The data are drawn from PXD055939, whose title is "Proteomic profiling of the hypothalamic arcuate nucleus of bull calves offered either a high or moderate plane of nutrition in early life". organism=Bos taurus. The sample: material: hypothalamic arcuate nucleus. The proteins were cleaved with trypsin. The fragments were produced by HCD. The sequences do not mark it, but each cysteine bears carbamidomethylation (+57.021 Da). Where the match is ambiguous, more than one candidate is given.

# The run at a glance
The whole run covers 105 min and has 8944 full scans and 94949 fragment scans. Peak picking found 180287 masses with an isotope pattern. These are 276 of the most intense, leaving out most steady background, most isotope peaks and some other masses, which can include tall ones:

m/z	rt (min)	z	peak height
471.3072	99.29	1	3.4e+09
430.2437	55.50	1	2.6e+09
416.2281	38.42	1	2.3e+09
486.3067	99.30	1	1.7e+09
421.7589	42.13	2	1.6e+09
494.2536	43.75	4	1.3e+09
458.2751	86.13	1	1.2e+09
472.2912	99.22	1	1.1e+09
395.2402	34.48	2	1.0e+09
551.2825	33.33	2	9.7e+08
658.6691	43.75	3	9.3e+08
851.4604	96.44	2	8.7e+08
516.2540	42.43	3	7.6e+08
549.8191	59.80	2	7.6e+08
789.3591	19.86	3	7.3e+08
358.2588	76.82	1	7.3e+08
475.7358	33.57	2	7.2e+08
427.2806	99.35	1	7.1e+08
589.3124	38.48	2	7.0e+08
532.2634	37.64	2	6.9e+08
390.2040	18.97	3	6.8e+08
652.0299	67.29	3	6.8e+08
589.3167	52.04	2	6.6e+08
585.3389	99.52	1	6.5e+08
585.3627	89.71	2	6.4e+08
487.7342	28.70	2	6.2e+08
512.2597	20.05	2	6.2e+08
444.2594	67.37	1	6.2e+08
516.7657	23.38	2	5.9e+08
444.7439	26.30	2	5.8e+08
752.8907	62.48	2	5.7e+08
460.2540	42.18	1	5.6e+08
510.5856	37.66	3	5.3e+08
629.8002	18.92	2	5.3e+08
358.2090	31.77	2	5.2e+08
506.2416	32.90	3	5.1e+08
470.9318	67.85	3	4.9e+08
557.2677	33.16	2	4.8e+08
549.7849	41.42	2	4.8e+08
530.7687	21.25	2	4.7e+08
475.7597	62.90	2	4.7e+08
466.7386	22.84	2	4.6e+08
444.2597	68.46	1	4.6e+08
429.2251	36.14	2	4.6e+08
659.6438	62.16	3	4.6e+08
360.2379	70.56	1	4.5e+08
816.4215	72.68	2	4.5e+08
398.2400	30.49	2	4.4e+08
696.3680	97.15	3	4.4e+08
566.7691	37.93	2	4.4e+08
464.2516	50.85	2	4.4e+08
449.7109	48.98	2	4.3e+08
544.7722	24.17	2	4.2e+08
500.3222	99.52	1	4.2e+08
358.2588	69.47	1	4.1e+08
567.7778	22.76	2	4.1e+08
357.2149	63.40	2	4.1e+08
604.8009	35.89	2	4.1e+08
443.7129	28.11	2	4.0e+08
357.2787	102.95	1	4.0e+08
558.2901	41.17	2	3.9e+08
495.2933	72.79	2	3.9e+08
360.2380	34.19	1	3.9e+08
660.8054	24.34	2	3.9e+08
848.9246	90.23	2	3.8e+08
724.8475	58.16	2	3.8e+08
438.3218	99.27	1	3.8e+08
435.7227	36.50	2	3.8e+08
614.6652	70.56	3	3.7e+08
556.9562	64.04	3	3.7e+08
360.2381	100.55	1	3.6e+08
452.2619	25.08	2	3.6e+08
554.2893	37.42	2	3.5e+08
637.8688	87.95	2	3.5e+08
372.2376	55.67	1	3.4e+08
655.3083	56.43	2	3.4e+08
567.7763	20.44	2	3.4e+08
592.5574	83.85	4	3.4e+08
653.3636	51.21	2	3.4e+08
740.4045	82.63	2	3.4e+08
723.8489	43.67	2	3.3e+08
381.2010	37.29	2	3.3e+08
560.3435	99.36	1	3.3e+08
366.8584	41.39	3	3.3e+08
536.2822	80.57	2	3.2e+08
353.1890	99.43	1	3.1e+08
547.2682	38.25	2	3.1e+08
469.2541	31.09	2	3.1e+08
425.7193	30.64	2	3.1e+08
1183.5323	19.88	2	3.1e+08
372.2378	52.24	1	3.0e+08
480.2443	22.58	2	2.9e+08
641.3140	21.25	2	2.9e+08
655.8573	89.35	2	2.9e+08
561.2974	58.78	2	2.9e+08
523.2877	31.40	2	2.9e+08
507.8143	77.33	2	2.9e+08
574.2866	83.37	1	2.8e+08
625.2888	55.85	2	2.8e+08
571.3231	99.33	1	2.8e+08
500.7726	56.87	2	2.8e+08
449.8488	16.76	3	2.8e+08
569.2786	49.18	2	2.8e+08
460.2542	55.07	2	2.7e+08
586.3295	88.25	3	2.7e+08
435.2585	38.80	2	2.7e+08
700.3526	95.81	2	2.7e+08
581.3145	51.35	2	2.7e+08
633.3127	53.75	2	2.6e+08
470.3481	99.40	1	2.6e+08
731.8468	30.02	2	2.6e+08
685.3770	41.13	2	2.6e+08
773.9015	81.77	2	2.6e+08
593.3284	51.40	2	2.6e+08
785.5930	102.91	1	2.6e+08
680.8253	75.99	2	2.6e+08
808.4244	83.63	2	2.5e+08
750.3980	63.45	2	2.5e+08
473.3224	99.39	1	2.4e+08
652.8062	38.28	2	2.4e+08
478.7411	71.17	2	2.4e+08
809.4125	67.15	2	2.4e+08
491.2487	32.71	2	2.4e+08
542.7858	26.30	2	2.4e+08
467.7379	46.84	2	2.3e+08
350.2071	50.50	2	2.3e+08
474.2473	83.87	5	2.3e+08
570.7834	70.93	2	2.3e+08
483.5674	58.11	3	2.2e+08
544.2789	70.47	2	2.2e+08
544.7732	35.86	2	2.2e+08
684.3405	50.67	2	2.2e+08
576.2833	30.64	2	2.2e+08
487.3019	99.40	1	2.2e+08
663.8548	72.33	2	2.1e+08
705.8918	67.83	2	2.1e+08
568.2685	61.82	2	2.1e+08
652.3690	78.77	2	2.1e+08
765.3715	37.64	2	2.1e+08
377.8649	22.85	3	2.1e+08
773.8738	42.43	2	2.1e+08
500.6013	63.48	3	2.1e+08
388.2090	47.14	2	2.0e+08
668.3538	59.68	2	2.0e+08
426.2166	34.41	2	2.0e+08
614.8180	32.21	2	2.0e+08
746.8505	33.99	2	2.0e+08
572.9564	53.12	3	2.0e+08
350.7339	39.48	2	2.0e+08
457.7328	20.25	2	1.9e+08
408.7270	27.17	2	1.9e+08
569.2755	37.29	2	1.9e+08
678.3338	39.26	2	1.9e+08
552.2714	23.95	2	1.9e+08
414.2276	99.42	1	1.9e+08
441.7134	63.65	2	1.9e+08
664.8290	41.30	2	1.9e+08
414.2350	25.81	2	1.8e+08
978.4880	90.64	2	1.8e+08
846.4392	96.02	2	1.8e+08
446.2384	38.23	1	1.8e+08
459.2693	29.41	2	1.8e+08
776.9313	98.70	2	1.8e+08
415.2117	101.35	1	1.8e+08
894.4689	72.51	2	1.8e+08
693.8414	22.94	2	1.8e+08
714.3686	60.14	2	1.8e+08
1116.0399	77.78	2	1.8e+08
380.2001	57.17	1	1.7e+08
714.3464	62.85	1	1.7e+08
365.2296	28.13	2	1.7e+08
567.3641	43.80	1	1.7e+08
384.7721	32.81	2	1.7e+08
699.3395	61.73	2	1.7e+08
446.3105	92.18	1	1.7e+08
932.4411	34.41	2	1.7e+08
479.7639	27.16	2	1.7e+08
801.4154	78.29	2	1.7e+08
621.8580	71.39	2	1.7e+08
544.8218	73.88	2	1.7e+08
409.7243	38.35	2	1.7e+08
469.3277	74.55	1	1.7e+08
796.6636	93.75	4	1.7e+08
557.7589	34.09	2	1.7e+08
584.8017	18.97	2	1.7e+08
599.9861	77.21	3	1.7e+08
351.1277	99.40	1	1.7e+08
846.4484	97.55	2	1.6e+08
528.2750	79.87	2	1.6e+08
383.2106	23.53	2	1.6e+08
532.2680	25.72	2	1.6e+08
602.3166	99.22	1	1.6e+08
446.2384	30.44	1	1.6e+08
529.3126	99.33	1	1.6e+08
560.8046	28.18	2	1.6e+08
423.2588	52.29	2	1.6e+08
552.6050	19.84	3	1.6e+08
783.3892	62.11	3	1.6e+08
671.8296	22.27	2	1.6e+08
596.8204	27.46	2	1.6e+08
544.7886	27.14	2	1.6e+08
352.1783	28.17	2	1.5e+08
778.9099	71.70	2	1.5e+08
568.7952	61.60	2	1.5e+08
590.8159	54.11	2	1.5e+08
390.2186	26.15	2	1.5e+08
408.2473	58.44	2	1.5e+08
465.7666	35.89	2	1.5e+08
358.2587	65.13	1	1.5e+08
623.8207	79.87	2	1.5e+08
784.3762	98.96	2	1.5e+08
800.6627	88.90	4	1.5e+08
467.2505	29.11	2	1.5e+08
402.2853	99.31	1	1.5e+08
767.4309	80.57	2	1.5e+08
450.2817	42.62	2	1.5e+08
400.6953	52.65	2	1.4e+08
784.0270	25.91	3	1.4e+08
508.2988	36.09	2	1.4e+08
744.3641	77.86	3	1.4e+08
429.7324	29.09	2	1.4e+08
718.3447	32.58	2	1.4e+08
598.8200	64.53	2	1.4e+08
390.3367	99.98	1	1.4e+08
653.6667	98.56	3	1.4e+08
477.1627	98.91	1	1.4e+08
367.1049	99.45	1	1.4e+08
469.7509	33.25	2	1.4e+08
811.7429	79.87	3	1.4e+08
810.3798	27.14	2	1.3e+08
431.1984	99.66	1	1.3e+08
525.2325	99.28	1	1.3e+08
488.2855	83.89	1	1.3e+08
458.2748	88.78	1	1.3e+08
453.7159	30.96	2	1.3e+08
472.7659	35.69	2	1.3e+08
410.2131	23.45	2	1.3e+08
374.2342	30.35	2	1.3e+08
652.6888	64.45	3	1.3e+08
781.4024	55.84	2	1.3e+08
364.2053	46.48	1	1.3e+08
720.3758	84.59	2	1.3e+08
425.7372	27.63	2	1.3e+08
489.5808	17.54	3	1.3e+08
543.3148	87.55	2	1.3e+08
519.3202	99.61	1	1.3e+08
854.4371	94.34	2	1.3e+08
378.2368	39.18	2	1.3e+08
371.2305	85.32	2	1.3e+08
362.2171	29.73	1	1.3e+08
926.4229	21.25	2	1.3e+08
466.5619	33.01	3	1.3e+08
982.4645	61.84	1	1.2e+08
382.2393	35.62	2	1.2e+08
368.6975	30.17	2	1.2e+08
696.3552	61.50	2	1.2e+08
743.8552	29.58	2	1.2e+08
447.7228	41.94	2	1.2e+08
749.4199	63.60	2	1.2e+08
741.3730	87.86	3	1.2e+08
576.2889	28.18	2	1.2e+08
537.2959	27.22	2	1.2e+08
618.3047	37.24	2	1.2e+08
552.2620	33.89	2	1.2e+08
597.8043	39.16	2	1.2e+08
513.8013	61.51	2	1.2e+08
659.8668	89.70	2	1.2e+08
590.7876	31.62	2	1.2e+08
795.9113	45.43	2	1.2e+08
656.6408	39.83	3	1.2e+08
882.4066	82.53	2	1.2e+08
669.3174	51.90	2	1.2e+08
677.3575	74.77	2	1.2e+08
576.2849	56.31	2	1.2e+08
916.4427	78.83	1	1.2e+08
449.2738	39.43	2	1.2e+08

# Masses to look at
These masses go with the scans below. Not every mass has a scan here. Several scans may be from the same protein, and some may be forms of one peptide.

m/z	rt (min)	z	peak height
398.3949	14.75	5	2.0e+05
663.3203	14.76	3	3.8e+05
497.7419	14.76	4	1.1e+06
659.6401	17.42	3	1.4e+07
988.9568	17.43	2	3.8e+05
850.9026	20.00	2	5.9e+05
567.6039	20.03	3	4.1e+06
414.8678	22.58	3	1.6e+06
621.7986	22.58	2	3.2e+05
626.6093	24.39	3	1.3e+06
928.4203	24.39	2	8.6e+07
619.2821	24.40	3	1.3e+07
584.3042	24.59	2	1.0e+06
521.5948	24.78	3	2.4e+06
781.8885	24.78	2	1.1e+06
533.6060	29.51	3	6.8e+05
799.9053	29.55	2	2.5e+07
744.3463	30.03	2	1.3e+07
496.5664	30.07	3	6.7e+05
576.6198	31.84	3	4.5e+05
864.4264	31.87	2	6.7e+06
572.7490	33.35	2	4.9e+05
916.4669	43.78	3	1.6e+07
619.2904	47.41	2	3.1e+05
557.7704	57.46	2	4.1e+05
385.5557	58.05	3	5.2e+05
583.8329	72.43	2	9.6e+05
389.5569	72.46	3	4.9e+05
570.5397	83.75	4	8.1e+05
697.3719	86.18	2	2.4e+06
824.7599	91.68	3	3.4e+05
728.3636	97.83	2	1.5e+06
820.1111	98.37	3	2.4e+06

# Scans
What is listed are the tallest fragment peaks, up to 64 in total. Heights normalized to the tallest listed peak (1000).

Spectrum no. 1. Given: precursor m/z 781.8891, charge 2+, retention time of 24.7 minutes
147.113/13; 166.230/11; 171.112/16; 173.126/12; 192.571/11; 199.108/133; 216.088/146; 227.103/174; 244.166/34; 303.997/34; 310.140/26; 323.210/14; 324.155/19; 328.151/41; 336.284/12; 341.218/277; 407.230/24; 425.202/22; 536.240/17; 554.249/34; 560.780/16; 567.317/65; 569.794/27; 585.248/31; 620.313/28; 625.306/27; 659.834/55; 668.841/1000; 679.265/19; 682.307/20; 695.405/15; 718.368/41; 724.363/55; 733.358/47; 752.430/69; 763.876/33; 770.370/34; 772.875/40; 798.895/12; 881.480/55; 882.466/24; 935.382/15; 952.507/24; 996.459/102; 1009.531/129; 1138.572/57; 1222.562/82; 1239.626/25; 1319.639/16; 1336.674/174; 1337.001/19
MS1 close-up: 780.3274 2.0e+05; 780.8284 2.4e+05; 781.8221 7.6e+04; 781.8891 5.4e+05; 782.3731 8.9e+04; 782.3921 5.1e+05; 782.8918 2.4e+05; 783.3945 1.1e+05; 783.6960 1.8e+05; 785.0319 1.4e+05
Peaks accounted for: 147.11: y1 +K, 244.17: y2 +P, 341.22: y3 +P, 567.32: y5 +PE, 695.41: y6 +K, 752.43: y7 +G, 881.48: y8 +E, 952.51: y9 +A, 1009.53: y10 +G, 1138.57: y11 +E, 569.79: y11++, 1239.63: y12 +T, 620.31: y12++, 1336.67: y13 +P, 668.84: y13++, 733.36: y14++ +E, 227.10: b2 +PE, 324.16: b3 +P, 425.20: b4 +T, 554.25: b5 +E, 682.31: b7 +GA, 996.46: b10 +EGK, 1222.56: b12 +PE, 323.21: y3-H2O, 560.78: y11-H2O++, 1319.64: y13-NH3, 659.83: y13-H2O++, 724.36: y14-H2O++, 536.24: b5-H2O, 199.11: a2, 772.88: parent-H2O++, 310.14: int EPT-H2O, 328.15: int EPT, 585.25: int PTEGAE
Plausible peptides:
#1 PEPTEGAEGKPEPPK, 99%

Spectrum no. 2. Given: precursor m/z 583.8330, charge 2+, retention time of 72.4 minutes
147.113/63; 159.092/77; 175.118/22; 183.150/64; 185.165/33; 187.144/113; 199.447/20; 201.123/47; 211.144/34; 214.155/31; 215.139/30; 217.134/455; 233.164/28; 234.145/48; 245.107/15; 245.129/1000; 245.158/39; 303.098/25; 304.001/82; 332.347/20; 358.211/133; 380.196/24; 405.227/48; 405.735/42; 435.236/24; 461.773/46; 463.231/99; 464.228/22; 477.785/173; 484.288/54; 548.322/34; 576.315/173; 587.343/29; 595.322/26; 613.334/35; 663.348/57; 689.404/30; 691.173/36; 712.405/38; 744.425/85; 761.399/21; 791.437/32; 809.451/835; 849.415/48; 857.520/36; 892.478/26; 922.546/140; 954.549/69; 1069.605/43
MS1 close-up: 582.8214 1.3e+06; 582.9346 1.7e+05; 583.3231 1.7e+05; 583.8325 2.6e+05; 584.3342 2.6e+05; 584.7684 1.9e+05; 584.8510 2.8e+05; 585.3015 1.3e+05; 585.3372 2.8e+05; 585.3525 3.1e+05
Peaks accounted for: 147.11: y1 +K, 234.15: y2 +S, 484.29: y4 +HI, 613.33: y5 +E, 712.41: y6 +V, 809.45: y7 +P, 405.23: y7++, 922.55: y8 +I, 461.77: y8++, 1069.61: y9 +F, 245.13: b2 +PF, 358.21: b3 +I, 595.32: y5-H2O, 791.44: y7-H2O, 217.13: a2, 183.15: int IP-CO, 201.12: int IS, 211.14: int IP, 380.20: int EHI, 463.23: int PVEH, 576.32: int PVEHI, 663.35: int PVEHIS
Plausible peptides:
#1 PFIPVEHISK, 99%

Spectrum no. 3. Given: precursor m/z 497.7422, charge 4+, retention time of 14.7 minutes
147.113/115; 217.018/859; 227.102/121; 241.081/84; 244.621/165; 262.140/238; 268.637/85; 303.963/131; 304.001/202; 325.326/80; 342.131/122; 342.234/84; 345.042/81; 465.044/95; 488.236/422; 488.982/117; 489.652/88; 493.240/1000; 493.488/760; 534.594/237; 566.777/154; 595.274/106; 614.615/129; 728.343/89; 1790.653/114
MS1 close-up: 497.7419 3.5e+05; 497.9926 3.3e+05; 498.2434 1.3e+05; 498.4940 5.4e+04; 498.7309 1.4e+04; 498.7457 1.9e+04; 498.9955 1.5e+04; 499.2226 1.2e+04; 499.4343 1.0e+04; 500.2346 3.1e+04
Peaks accounted for: 147.11: y1 +K, 262.14: y2 +D, 488.24: y4 +PE, 244.62: y4++, 566.78: y10++, 534.59: y14+++, 614.62: b16+++, 241.08: b2-H2O, 595.27: b5-H2O, 493.24: parent-H2O++++, 493.49: parent-NH3++++, 227.10: int PE, 342.13: int PED
Plausible peptides:
#1 EEKPEKDAQDTTKPEDK, 90%

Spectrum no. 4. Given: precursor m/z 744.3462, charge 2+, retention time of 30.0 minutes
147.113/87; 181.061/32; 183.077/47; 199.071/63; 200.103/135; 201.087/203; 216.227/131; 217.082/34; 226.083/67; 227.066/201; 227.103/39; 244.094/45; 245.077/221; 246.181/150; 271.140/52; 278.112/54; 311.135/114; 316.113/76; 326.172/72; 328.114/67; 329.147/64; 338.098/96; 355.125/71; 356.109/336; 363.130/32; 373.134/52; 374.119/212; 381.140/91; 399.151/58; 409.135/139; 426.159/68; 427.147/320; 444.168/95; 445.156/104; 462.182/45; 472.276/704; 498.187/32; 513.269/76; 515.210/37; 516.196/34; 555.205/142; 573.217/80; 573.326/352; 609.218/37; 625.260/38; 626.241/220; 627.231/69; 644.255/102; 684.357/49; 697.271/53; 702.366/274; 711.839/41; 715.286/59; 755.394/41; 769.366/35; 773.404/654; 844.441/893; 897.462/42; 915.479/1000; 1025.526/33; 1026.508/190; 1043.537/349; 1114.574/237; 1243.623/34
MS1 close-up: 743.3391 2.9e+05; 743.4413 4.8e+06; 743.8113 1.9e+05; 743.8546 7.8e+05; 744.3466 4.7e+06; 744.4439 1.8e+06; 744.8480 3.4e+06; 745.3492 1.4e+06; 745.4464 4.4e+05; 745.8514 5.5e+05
Peaks accounted for: 147.11: y1 +K, 246.18: y2 +V, 472.28: y4 +PE, 573.33: y5 +T, 702.37: y6 +E, 773.40: y7 +A, 844.44: y8 +A, 915.48: y9 +A, 1043.54: y10 +Q, 1114.57: y11 +A, 1243.62: y12 +E, 245.08: b2 +EN(deam), 374.12: b3 +E, 445.16: b4 +A, 573.22: b5 +Q, 644.26: b6 +A, 715.29: b7 +A, 684.36: y6-H2O, 755.39: y7-H2O, 897.46: y9-H2O, 1025.53: y10-H2O, 1026.51: y10-NH3, 513.27: y10-H2O++, 227.07: b2-H2O, 356.11: b3-H2O, 427.15: b4-H2O, 555.21: b5-H2O, 626.24: b6-H2O, 627.23: b6-NH3, 217.08: a2, 183.08: int EA-H2O, 200.10: int AQ, 201.09: int EA, 227.10: int PE, 271.14: int AQA, 311.14: int EAQ-H2O, 316.11: int N(deam)EA, 326.17: int PEV, 329.15: int EAQ
Plausible peptides:
#1 EN(deam)EAQAAAETPEVK, 98%

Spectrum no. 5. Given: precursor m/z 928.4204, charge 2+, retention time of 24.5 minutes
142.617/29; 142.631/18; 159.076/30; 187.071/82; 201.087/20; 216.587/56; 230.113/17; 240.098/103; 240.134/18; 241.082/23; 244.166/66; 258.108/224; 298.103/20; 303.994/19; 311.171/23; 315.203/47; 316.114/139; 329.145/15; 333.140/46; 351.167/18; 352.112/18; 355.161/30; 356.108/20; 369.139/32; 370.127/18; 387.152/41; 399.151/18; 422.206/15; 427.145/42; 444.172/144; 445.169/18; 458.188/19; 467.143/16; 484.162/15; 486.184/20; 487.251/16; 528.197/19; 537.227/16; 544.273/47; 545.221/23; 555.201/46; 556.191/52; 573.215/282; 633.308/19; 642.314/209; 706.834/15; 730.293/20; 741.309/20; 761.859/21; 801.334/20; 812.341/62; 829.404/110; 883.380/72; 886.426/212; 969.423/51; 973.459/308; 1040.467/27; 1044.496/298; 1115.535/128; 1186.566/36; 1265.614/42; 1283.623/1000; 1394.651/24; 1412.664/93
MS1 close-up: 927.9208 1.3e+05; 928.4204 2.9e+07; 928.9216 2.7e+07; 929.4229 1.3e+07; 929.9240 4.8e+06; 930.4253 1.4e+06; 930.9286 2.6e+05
Peaks accounted for: 244.17: y2 +PK, 315.20: y3 +A, 487.25: y5 +GD, 544.27: y6 +G, 829.40: y9 +PST, 886.43: y10 +G, 973.46: y11 +S, 1044.50: y12 +A, 1115.54: y13 +A, 1186.57: y14 +A, 1283.62: y15 +P, 642.31: y15++, 1412.66: y16 +E, 706.83: y16++, 187.07: b2 +DA, 316.11: b3 +E, 444.17: b4 +Q, 573.22: b5 +E, 741.31: b7 +PA, 812.34: b8 +A, 883.38: b9 +A, 1265.61: y15-H2O, 633.31: y15-H2O++, 1394.65: y16-H2O, 761.86: y17-H2O++, 298.10: b3-H2O, 427.15: b4-NH3, 555.20: b5-H2O, 556.19: b5-NH3, 159.08: a2, 545.22: a5, 201.09: int AE, 230.11: int AAS, 240.10: int EQ-H2O, 240.13: int PAA, 258.11: int EQ, 311.17: int PAAA, 329.15: int AEQ, 355.16: int QEP, 369.14: int EQE-H2O, 387.15: int EQE, 458.19: int AEQE
Plausible peptides:
#1 DAEQEPAAASGPSTGGDAPK, 99%

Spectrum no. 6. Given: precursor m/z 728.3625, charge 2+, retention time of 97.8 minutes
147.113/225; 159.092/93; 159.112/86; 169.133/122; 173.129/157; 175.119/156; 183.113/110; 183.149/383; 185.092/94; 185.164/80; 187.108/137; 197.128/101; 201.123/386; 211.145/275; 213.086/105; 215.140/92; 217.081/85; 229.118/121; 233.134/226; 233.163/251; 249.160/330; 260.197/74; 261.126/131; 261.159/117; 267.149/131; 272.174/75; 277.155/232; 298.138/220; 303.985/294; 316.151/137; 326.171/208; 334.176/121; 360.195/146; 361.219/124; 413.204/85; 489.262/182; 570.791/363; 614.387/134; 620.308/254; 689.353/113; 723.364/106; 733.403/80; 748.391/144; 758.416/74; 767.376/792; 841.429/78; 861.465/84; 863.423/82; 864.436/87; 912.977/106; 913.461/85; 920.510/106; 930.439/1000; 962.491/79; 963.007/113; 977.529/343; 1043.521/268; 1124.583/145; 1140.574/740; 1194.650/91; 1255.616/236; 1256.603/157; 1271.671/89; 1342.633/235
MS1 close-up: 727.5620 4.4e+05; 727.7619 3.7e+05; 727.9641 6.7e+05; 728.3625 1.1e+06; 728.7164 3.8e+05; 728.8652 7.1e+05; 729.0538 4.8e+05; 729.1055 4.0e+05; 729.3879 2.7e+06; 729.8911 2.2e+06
Peaks accounted for: 147.11: y1 +K, 260.20: y2 +L, 489.26: y4 +DN, 620.31: y5 +M, 767.38: y6 +F, 930.44: y7 +Y, 1043.52: y8 +L, 1140.57: y9 +P, 570.79: y9++, 1342.63: y11 +SD, 201.12: b2 +IS, 316.15: b3 +D, 413.20: b4 +P, 689.35: b6 +LY, 183.11: b2-H2O, 298.14: b3-H2O, 173.13: a2, 183.15: int PL-CO, 185.09: int DP-CO, 211.15: int PL, 213.09: int DP, 249.16: int LY-CO, 277.16: int LY, 326.17: int DPL
Plausible peptides:
#1 ISDPLYFMDNLK, 99%

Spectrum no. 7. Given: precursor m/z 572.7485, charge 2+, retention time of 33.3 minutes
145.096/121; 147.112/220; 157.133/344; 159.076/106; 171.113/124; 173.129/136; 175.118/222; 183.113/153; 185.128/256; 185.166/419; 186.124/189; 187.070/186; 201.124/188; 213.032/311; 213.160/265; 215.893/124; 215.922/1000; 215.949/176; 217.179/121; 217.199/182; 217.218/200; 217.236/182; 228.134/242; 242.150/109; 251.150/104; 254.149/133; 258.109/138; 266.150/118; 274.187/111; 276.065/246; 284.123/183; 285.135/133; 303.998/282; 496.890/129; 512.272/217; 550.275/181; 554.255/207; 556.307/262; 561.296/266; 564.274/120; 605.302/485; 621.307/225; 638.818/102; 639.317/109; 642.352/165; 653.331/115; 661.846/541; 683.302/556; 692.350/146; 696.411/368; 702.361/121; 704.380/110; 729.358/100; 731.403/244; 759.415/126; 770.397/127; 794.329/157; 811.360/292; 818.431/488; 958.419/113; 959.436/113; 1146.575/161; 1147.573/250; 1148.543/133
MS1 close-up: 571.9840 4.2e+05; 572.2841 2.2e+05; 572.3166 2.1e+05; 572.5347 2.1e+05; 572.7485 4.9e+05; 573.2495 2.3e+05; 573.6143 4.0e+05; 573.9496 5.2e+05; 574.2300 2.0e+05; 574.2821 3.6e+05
Peaks accounted for: 175.12: y1 +R, 554.26: y4 +EYS, 683.30: y5 +E, 811.36: y6 +Q, 958.42: y7 +F, 187.07: b2 +DA, 794.33: y6-NH3, 159.08: a2
Plausible peptides:
#1 DAFQEEYSR, 90%

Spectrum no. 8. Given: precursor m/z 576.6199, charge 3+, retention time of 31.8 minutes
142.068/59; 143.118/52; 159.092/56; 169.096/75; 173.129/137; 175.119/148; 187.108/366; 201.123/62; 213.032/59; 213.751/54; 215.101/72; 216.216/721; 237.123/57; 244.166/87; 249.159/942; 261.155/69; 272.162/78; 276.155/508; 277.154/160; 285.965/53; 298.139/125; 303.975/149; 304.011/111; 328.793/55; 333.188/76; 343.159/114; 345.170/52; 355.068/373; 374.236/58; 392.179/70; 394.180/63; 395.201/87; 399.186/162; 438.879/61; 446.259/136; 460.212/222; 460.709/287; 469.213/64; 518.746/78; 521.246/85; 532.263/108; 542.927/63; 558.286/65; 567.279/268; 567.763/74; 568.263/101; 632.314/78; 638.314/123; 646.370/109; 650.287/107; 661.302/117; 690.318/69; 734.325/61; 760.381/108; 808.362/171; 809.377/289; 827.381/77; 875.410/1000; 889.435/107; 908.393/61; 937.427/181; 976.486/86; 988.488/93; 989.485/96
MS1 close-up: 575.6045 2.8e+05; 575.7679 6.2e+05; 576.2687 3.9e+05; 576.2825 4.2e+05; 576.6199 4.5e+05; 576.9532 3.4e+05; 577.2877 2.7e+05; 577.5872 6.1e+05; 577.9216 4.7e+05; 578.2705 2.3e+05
Peaks accounted for: 276.16: y2 +KE, 446.26: y4 +AV, 646.37: y6 +TV, 976.49: y9 +SDQ, 169.10: b2 +PA, 298.14: b3 +E, 399.19: b4 +T, 567.28: b6 +PA, 638.31: b7 +A
Plausible peptides:
#1 PAETPAANSDQTVAVKE, 99%

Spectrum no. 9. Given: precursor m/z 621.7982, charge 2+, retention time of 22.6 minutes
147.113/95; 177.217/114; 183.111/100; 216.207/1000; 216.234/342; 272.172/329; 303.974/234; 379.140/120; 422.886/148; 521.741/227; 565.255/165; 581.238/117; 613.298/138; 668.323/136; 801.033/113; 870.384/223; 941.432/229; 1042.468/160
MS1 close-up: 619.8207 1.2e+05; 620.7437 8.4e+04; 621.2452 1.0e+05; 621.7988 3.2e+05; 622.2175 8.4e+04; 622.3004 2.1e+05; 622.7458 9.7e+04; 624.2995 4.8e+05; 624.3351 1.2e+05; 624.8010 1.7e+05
Peaks accounted for: 272.17: y2 +PR, 668.32: y5 +CHV, 870.38: y7 +SD, 941.43: y8 +A, 1042.47: y9 +T, 521.74: y9++, 565.26: y10++ +S, 183.11: b2-H2O
Plausible peptides:
#1 LSTASDCHVPR, 99%

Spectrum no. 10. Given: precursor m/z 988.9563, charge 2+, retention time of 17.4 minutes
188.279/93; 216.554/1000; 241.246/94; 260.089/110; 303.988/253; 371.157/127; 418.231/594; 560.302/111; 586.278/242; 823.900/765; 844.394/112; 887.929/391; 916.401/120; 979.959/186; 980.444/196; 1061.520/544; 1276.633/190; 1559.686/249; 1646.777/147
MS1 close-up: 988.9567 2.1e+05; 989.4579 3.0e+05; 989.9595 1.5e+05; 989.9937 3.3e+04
Peaks accounted for: 418.23: y4, 560.30: y6 +AA, 1061.52: y11, 1276.63: y13 +SK, 1646.78: y17, 823.90: y17++, 887.93: y19++ +GA, 260.09: b3 +SDG, 916.40: b10, 1559.69: b17, 979.96: parent-H2O++, 980.44: parent-NH3++, 371.16: int PASD
Plausible peptides:
#1 SDGAPASDSKPSSTEAAPSSK, 90%

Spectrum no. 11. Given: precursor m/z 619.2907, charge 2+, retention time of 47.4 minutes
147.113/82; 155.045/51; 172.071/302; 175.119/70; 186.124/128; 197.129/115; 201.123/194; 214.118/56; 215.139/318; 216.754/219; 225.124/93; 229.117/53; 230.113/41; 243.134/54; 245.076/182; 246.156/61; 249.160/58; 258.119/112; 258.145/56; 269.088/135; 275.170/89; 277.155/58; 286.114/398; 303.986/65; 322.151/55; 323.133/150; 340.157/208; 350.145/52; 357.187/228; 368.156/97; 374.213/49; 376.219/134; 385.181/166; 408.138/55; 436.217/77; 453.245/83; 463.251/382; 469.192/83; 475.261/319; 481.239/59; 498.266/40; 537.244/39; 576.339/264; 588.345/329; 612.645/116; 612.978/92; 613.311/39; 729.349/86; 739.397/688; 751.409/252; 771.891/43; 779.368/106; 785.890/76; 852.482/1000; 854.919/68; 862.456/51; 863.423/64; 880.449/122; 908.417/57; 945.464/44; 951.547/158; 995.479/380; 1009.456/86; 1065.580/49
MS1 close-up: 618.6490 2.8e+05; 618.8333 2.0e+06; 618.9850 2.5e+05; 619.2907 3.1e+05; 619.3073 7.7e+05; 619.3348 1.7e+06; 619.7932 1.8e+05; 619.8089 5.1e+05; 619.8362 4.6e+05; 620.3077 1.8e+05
Peaks accounted for: 175.12: y1 +R, 246.16: y2 +A, 537.24: y5 +M(ox)SG, 779.37: y7 +EI, 908.42: y8 +E, 1009.46: y9 +T, 229.12: b2 +DI, 945.46: y9-CH4SO, 201.12: a2
Plausible peptides:
#1 DITEEIM(ox)SGAR, 90%
Probably co-isolated: GNNVLYISTQK (2+), giving 147.11: y1, 172.07: b2, 275.17: y2, 286.11: b3, 376.22: y3, 385.18: b4, 463.25: y4, 498.27: b5, 739.40: y6, 852.48: y7, 951.55: y8

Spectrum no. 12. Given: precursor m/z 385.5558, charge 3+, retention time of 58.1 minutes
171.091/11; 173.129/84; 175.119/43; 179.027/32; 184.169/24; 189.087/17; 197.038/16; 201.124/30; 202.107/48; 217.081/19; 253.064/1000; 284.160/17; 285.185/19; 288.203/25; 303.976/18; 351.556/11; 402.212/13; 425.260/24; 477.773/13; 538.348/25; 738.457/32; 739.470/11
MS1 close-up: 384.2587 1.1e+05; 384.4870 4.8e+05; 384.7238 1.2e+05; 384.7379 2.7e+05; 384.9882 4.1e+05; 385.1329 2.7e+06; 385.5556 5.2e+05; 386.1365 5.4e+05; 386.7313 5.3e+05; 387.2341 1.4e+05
Peaks accounted for: 175.12: y1 +R, 288.20: y2 +L, 425.26: y3 +H, 538.35: y4 +L, 738.46: y6 +SL, 477.77: y8++ +SE, 201.12: b2 +TV, 173.13: a2
Plausible peptides:
#1 TVSESLLHLR, 99%

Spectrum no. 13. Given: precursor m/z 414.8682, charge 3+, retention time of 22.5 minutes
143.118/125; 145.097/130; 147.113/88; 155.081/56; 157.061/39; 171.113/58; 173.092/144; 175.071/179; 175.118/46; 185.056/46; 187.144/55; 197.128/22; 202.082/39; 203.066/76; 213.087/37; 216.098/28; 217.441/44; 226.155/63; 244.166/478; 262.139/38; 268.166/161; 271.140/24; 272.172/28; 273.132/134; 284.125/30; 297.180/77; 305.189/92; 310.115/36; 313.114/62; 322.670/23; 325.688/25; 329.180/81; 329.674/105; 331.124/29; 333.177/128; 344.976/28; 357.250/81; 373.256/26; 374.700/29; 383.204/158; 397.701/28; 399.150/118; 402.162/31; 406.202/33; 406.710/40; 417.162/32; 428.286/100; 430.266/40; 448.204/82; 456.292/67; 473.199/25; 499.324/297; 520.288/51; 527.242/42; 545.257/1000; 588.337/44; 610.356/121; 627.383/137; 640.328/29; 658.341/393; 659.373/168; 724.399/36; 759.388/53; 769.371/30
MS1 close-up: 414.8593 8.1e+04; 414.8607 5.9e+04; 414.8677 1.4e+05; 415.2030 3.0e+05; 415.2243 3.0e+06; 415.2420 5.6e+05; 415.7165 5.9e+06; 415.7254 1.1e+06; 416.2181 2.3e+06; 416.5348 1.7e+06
Peaks accounted for: 175.12: y1 +R, 272.17: y2 +P
Plausible peptides:
#1 LSTASDCHVPR, 50%

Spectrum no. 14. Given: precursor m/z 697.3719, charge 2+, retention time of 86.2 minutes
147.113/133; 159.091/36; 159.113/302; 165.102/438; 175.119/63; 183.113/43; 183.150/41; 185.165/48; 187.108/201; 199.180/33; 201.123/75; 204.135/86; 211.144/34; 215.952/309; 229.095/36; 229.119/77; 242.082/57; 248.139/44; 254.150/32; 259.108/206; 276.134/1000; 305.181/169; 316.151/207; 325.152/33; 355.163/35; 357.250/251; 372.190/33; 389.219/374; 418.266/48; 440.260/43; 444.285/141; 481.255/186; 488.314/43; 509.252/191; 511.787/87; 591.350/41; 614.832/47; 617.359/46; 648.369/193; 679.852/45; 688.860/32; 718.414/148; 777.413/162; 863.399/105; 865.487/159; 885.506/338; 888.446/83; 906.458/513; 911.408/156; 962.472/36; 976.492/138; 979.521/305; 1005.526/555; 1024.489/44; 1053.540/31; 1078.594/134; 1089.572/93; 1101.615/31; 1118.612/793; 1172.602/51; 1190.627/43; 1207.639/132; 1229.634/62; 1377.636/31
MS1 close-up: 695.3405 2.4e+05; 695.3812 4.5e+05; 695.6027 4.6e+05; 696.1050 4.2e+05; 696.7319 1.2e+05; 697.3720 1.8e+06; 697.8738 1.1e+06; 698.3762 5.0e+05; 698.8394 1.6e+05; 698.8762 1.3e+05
Peaks accounted for: 147.11: y1 +K, 357.25: y3 +PL, 444.29: y4 +S, 591.35: y5 +F, 648.37: y6 +G, 777.41: y7 +E, 906.46: y8 +E, 1005.53: y9 +V, 1118.61: y10 +L, 276.13: b2 +FQ, 389.22: b3 +L, 888.45: y8-H2O, 614.83: y11-H2O++, 259.11: b2-NH3, 372.19: b3-NH3, 248.14: a2, 688.86: parent-NH3++, 183.15: int PL-CO, 201.12: int VE-CO, 211.14: int PL, 229.12: int VE
Plausible peptides:
#1 FQLVEEGFSPLK, 99%

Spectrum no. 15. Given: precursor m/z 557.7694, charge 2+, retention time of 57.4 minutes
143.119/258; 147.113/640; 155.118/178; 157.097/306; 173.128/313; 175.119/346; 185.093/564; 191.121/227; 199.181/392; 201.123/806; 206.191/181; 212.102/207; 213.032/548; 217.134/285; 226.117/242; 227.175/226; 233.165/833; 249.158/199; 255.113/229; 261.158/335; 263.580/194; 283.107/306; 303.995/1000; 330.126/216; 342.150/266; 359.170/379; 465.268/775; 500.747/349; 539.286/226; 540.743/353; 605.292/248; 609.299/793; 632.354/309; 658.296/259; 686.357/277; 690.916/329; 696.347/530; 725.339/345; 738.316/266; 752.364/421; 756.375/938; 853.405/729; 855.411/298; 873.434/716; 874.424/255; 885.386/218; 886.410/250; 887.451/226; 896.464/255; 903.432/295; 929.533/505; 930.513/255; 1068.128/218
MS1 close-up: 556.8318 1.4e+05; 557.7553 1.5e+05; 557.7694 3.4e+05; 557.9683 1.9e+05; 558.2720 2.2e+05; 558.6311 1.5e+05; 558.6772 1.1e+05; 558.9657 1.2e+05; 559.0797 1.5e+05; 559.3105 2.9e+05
Peaks accounted for: 147.11: y1 +K, 261.16: y2 +N, 609.30: y6, 756.38: y7 +F, 903.43: y8 +F, 500.75: y9++ +P, 212.10: b2 +NP, 359.17: b3 +F, 886.41: y8-NH3, 342.15: b3-NH3
Plausible peptides:
#1 NPFFGYAGNK, 99%

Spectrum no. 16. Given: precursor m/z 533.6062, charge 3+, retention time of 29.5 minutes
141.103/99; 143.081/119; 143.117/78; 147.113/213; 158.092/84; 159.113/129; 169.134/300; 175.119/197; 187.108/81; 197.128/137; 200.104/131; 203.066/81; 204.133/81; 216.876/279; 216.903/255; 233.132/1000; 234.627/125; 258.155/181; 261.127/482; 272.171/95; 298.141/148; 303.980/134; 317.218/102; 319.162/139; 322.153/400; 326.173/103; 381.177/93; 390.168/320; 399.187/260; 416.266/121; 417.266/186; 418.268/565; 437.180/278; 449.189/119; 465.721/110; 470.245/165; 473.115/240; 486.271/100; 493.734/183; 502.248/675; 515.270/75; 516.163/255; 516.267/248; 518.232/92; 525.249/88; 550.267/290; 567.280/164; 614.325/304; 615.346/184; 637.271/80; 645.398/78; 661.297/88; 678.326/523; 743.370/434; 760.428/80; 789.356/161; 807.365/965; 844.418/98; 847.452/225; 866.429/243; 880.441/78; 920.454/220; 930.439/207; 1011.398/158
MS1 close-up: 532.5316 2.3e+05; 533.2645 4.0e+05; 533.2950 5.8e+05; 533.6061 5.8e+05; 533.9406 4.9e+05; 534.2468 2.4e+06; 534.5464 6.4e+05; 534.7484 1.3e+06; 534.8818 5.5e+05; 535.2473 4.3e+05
Compared with scan 8, the neutral mass is about 129.04 Da lighter. Recurring here: scan 8's b3, b4 and b6. Shifted by that mass: that scan's y2 to 147.11 (y1 here), y4 to 317.22 (y3 here), y9 to 847.45 (y8 here).
Peaks accounted for: 147.11: y1 +K, 317.22: y3 +AV, 159.11: y3++, 645.40: y6 +QTV, 760.43: y7 +D, 847.45: y8 +S, 298.14: b3 +PAE, 399.19: b4 +T, 567.28: b6 +PA, 381.18: b4-H2O, 141.10: a2
Plausible peptides:
#1 PAETPAANSDQTVAVK, 90%

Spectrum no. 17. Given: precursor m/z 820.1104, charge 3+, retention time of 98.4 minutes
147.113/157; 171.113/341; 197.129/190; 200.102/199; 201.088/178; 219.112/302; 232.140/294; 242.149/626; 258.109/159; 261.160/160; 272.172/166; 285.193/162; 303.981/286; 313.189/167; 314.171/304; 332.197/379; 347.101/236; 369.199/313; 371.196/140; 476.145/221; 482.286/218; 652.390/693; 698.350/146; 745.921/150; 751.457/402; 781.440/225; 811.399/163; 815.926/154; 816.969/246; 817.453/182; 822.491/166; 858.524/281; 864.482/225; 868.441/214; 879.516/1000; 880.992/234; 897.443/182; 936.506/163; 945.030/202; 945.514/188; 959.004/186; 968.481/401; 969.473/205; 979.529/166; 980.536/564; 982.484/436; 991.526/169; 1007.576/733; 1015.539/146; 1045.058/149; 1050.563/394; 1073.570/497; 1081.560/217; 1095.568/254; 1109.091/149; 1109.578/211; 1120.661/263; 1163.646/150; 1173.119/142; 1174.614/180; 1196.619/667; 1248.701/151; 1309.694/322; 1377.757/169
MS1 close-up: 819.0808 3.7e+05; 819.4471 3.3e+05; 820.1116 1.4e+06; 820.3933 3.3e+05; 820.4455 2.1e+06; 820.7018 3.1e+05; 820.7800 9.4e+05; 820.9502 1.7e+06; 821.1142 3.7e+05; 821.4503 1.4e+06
Peaks accounted for: 232.14: y2 +GR, 369.20: y3 +H, 482.29: y4 +L, 652.39: y6 +GL, 751.46: y7 +V, 822.49: y8 +A, 879.52: y9 +G, 1007.58: y10 +Q, 1120.66: y11 +L, 1377.76: y13 +EQ, 745.92: y14++ +L, 781.44: y15++ +A, 816.97: y16++ +A, 880.99: y17++ +Q, 945.03: y18++ +Q, 980.54: y19++ +A, 1045.06: y20++ +E, 1073.57: y21++ +G, 1109.09: y22++ +A, 1173.12: y24++ +GA, 171.11: b2 +LG, 242.15: b3 +A, 313.19: b4 +A, 698.35: b8, 897.44: b10 +QA, 968.48: b11 +A, 1081.56: b12 +L, 936.51: y18-NH3++, 285.19: a4, 200.10: int AQ, 201.09: int EA, 258.11: int EQ, 314.17: int ALE
Plausible peptides:
#1 LGAAGEAQQAALEQLQGAVGLLHGR, 99%
Probably co-isolated: AFIITINSFGTELSK (2+), giving 147.11: y1, 219.11: b2, 332.20: b3, 868.44: y8, 982.48: y9, 1095.57: y10, 1196.62: y11, 1309.69: y12

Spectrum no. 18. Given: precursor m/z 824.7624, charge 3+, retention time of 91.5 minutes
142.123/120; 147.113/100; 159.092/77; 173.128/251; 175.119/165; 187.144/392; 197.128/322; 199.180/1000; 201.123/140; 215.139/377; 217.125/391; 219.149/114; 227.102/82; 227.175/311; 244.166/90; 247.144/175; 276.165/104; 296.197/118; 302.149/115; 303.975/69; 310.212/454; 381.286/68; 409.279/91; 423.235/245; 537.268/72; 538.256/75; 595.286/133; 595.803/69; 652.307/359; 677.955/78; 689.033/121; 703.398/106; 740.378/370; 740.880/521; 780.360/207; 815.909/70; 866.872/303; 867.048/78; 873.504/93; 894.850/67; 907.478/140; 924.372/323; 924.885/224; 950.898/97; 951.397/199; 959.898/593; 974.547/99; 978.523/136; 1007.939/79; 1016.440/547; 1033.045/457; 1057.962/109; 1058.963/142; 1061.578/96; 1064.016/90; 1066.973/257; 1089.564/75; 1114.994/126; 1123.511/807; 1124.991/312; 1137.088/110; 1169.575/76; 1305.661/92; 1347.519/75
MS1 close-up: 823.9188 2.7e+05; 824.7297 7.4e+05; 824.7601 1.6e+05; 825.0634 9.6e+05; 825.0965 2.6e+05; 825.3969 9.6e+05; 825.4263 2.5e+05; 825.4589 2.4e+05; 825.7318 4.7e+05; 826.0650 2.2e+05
Peaks accounted for: 147.11: y1 +K, 703.40: y6, 873.50: y8 +GL, 974.55: y9 +T, 1061.58: y10 +S, 201.12: b2 +TV, 173.13: a2
Plausible peptides:
#1 TVEEVLGHFGVNESTGLSLEQVK, 55%

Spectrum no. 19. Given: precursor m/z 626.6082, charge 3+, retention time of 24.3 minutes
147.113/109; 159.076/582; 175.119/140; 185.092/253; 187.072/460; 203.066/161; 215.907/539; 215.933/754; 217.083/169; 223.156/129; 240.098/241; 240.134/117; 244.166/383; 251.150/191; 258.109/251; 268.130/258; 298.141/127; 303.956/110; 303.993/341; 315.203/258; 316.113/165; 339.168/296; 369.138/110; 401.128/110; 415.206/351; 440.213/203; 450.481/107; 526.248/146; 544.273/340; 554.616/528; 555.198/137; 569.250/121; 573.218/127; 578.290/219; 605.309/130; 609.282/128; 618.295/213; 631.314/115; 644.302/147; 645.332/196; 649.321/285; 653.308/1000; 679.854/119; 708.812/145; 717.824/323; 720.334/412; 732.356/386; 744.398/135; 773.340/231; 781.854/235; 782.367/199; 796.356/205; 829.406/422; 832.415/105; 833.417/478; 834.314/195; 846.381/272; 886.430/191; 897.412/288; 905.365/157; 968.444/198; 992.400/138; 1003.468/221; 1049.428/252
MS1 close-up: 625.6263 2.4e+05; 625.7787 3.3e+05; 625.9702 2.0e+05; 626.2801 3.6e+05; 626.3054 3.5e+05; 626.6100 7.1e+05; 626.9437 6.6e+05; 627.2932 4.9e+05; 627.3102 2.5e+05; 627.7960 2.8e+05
Peaks accounted for: nothing assigned
Plausible peptides: none found

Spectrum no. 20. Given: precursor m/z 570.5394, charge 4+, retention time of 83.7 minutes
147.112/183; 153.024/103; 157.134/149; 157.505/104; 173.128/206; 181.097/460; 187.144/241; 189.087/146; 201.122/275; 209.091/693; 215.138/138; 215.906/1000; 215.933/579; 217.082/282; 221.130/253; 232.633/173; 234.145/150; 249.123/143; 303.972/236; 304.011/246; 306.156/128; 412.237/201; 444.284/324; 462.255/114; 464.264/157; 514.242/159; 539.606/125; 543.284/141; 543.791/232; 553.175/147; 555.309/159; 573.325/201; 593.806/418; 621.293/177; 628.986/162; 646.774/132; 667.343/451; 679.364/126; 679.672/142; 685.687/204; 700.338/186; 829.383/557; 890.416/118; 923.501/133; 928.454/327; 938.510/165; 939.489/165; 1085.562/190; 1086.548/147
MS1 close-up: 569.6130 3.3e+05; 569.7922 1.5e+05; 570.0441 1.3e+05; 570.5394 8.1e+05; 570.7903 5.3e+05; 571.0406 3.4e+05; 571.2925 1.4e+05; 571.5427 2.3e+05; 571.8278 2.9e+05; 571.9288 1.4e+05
Peaks accounted for: 147.11: y1 +K, 234.15: y2 +S, 444.28: y4 +PL, 573.33: y5 +E, 412.24: y7++ +LH, 1085.56: y9 +FD, 543.28: y9++, 593.81: y10++ +T, 667.34: y11++ +F, 628.99: y16+++, 555.31: y5-H2O, 209.09: b2-H2O, 514.24: b5-H2O, 700.34: b7-H2O, 829.38: b8-H2O, 928.45: b9-H2O, 173.13: int LS-CO, 201.12: int LS, 221.13: int FT-CO, 249.12: int FT, 306.16: int PAH
Plausible peptides:
#1 EPPAHSVEVFTFDLHEPLSK, 99%

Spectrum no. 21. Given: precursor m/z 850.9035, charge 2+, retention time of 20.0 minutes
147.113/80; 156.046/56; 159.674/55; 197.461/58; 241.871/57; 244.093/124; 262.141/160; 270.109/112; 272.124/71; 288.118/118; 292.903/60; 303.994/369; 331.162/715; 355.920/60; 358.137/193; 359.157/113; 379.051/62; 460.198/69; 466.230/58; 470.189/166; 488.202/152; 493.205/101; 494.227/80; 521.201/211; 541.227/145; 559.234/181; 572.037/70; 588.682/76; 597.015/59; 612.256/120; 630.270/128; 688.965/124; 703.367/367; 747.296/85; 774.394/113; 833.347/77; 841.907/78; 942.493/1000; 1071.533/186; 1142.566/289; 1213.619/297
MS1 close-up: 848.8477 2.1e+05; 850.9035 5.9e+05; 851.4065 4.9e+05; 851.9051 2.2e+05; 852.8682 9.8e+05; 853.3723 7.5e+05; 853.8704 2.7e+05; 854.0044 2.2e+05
Peaks accounted for: 147.11: y1 +K, 262.14: y2 +D, 703.37: y6, 774.39: y7 +A, 942.49: y9 +PA, 1071.53: y10 +E, 1142.57: y11 +A, 1213.62: y12 +A, 288.12: b3 +ASE, 359.16: b4 +A, 488.20: b5 +E, 559.23: b6 +A, 630.27: b7 +A, 270.11: b3-H2O, 470.19: b5-H2O, 541.23: b6-H2O, 612.26: b7-H2O, 331.16: a4, 841.91: parent-H2O++, 272.12: int AEA
Plausible peptides:
#1 ASEAEAAEPAAPTKDDK, 99%

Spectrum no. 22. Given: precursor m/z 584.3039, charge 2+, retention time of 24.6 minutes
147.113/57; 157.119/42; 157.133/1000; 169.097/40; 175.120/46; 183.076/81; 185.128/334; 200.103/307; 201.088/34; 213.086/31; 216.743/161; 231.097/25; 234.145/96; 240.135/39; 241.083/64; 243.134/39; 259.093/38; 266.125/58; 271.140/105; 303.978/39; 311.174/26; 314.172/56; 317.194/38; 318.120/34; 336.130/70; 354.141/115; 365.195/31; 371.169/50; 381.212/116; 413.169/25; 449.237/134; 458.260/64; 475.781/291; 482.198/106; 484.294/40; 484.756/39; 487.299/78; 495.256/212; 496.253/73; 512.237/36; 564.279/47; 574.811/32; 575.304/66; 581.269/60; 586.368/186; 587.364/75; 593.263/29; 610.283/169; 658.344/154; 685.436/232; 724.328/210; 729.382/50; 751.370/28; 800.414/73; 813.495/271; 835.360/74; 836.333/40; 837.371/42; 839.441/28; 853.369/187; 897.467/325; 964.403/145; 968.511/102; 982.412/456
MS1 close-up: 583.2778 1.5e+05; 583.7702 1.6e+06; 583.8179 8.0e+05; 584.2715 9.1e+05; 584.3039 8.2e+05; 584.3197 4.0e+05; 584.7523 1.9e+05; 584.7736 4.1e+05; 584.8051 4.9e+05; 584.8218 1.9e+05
Peaks accounted for: 147.11: y1 +K, 658.34: y6, 729.38: y7 +A, 365.20: y7++, 800.41: y8 +A, 897.47: y9 +P, 449.24: y9++, 968.51: y10 +A, 484.76: y10++, 200.10: b2 +AQ, 271.14: b3 +A, 183.08: b2-NH3, 575.30: parent-H2O++, 240.14: int APA, 413.17: int PADE, 512.24: int PADEV
Plausible peptides:
#1 AQAPAAPADEVK, 99%

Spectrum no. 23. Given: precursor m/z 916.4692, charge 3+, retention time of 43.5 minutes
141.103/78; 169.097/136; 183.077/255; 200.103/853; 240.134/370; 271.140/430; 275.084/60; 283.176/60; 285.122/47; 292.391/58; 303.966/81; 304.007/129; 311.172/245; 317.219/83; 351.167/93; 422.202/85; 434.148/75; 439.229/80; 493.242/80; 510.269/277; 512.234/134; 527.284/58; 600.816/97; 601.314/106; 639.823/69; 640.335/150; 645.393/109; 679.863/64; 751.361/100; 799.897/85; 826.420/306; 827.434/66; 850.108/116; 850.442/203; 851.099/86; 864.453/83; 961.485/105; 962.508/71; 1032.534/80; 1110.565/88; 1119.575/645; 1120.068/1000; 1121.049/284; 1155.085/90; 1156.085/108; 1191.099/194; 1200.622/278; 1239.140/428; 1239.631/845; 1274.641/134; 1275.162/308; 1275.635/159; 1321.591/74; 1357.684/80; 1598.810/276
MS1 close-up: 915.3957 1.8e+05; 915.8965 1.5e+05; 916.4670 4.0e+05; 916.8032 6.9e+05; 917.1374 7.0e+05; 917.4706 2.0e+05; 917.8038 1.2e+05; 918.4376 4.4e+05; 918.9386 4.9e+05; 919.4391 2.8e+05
Relative to scan 22, the neutral mass is about 1579.79 Da heavier. Shared peaks include scan 22's b2 and b3. Shifted by that mass, divided by the ion's charge: scan 22's y7++ to 1155.09 (y23++ here), y9++ to 1239.14 (y25++ here), y10++ to 1274.64 (y26++ here).
Peaks accounted for: 317.22: y3 +AVK, 645.39: y6 +QTV, 961.49: y9 +NSD, 1032.53: y10 +A, 1200.62: y12 +PA, 600.82: y12++, 1598.81: y16, 799.90: y16++, 1119.58: y22++, 1155.09: y23++ +A, 1239.14: y25++ +PA, 826.42: y25+++, 1274.64: y26++ +A, 200.10: b2 +AQ, 271.14: b3 +A, 439.23: b5 +PA, 510.27: b6 +A, 1110.57: y22-H2O++, 183.08: b2-NH3, 351.17: b4-NH3, 422.20: b5-NH3, 493.24: b6-NH3, 141.10: int AP-CO, 169.10: int AP, 240.13: int APA, 311.17: int APAA, 512.23: int PADEV, 640.34: int PADEVK, 601.31: y12++ iso1, 1120.07: y22++ iso1
Plausible peptides:
#1 AQAPAAPADEVKPAETPAANSDQTVAVK, 90%

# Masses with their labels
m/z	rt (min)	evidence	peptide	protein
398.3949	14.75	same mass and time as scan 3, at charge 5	EEKPEKDAQDTTKPEDK	BASP1
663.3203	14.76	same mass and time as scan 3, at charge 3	EEKPEKDAQDTTKPEDK	BASP1
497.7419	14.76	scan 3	EEKPEKDAQDTTKPEDK	BASP1
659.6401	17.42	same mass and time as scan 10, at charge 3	SDGAPASDSKPSSTEAAPSSK	BASP1
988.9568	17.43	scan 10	SDGAPASDSKPSSTEAAPSSK	BASP1
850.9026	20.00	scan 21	ASEAEAAEPAAPTKDDK	BASP1
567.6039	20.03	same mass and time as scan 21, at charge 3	ASEAEAAEPAAPTKDDK	BASP1
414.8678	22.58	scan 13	LSTASDCHVPR (only a guess)	SLC27A6, if the peptide is right
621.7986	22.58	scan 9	LSTASDCHVPR	SLC27A6
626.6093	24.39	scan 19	no label	-
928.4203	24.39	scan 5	DAEQEPAAASGPSTGGDAPK	BASP1
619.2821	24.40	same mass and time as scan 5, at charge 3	DAEQEPAAASGPSTGGDAPK	BASP1
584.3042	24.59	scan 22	AQAPAAPADEVK	BASP1
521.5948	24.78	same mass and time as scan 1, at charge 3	PEPTEGAEGKPEPPK	BASP1
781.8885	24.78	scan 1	PEPTEGAEGKPEPPK	BASP1
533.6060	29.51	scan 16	PAETPAANSDQTVAVK	BASP1
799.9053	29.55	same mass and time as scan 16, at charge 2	PAETPAANSDQTVAVK	BASP1
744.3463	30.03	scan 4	EN(deam)EAQAAAETPEVK	BASP1
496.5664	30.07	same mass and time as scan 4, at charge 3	EN(deam)EAQAAAETPEVK	BASP1
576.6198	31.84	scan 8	PAETPAANSDQTVAVKE	BASP1
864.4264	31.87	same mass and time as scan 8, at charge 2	PAETPAANSDQTVAVKE	BASP1
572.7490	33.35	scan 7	DAFQEEYSR	AGPAT4
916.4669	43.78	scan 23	AQAPAAPADEVKPAETPAANSDQTVAVK	BASP1
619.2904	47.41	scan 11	DITEEIM(ox)SGAR	EIF4G1
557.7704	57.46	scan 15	NPFFGYAGNK	SLC27A6
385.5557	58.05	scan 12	TVSESLLHLR	AGPAT4
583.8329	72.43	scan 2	PFIPVEHISK	GFRA1
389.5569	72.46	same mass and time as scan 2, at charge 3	PFIPVEHISK	GFRA1
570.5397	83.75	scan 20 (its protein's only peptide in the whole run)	EPPAHSVEVFTFDLHEPLSK	TMEM175 (rests on one peptide)
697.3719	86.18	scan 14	FQLVEEGFSPLK	SLC27A6
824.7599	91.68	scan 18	TVEEVLGHFGVNESTGLSLEQVK (uncertain)	ATP2A2, if the peptide is right
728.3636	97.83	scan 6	ISDPLYFMDNLK	SLC27A6
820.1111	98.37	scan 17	LGAAGEAQQAALEQLQGAVGLLHGR	EMILIN1

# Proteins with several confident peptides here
- Scans 1, 3, 4, 5, 8, 10, 16, 21, 22 and 23: 10 peptides of Brain acid soluble protein 1 (BASP1, P80724). These scans cover residues 39-52, 56-72, 90-141, 164-184 and 199-227 of its 227 residues.
- Scans 6, 9, 14 and 15: 4 peptides of long-chain-fatty-acid--CoA ligase (SLC27A6, A0AAA9SII8). These scans cover residues 254-264, 489-498 and 632-655 of its 676 residues. Scan 13 may belong here too.
- Scans 7 and 12: 2 peptides of 1-acyl-sn-glycerol-3-phosphate acyltransferase delta (AGPAT4, Q5E9R2). These scans cover residues 154-163 and 282-290 of its 378 residues.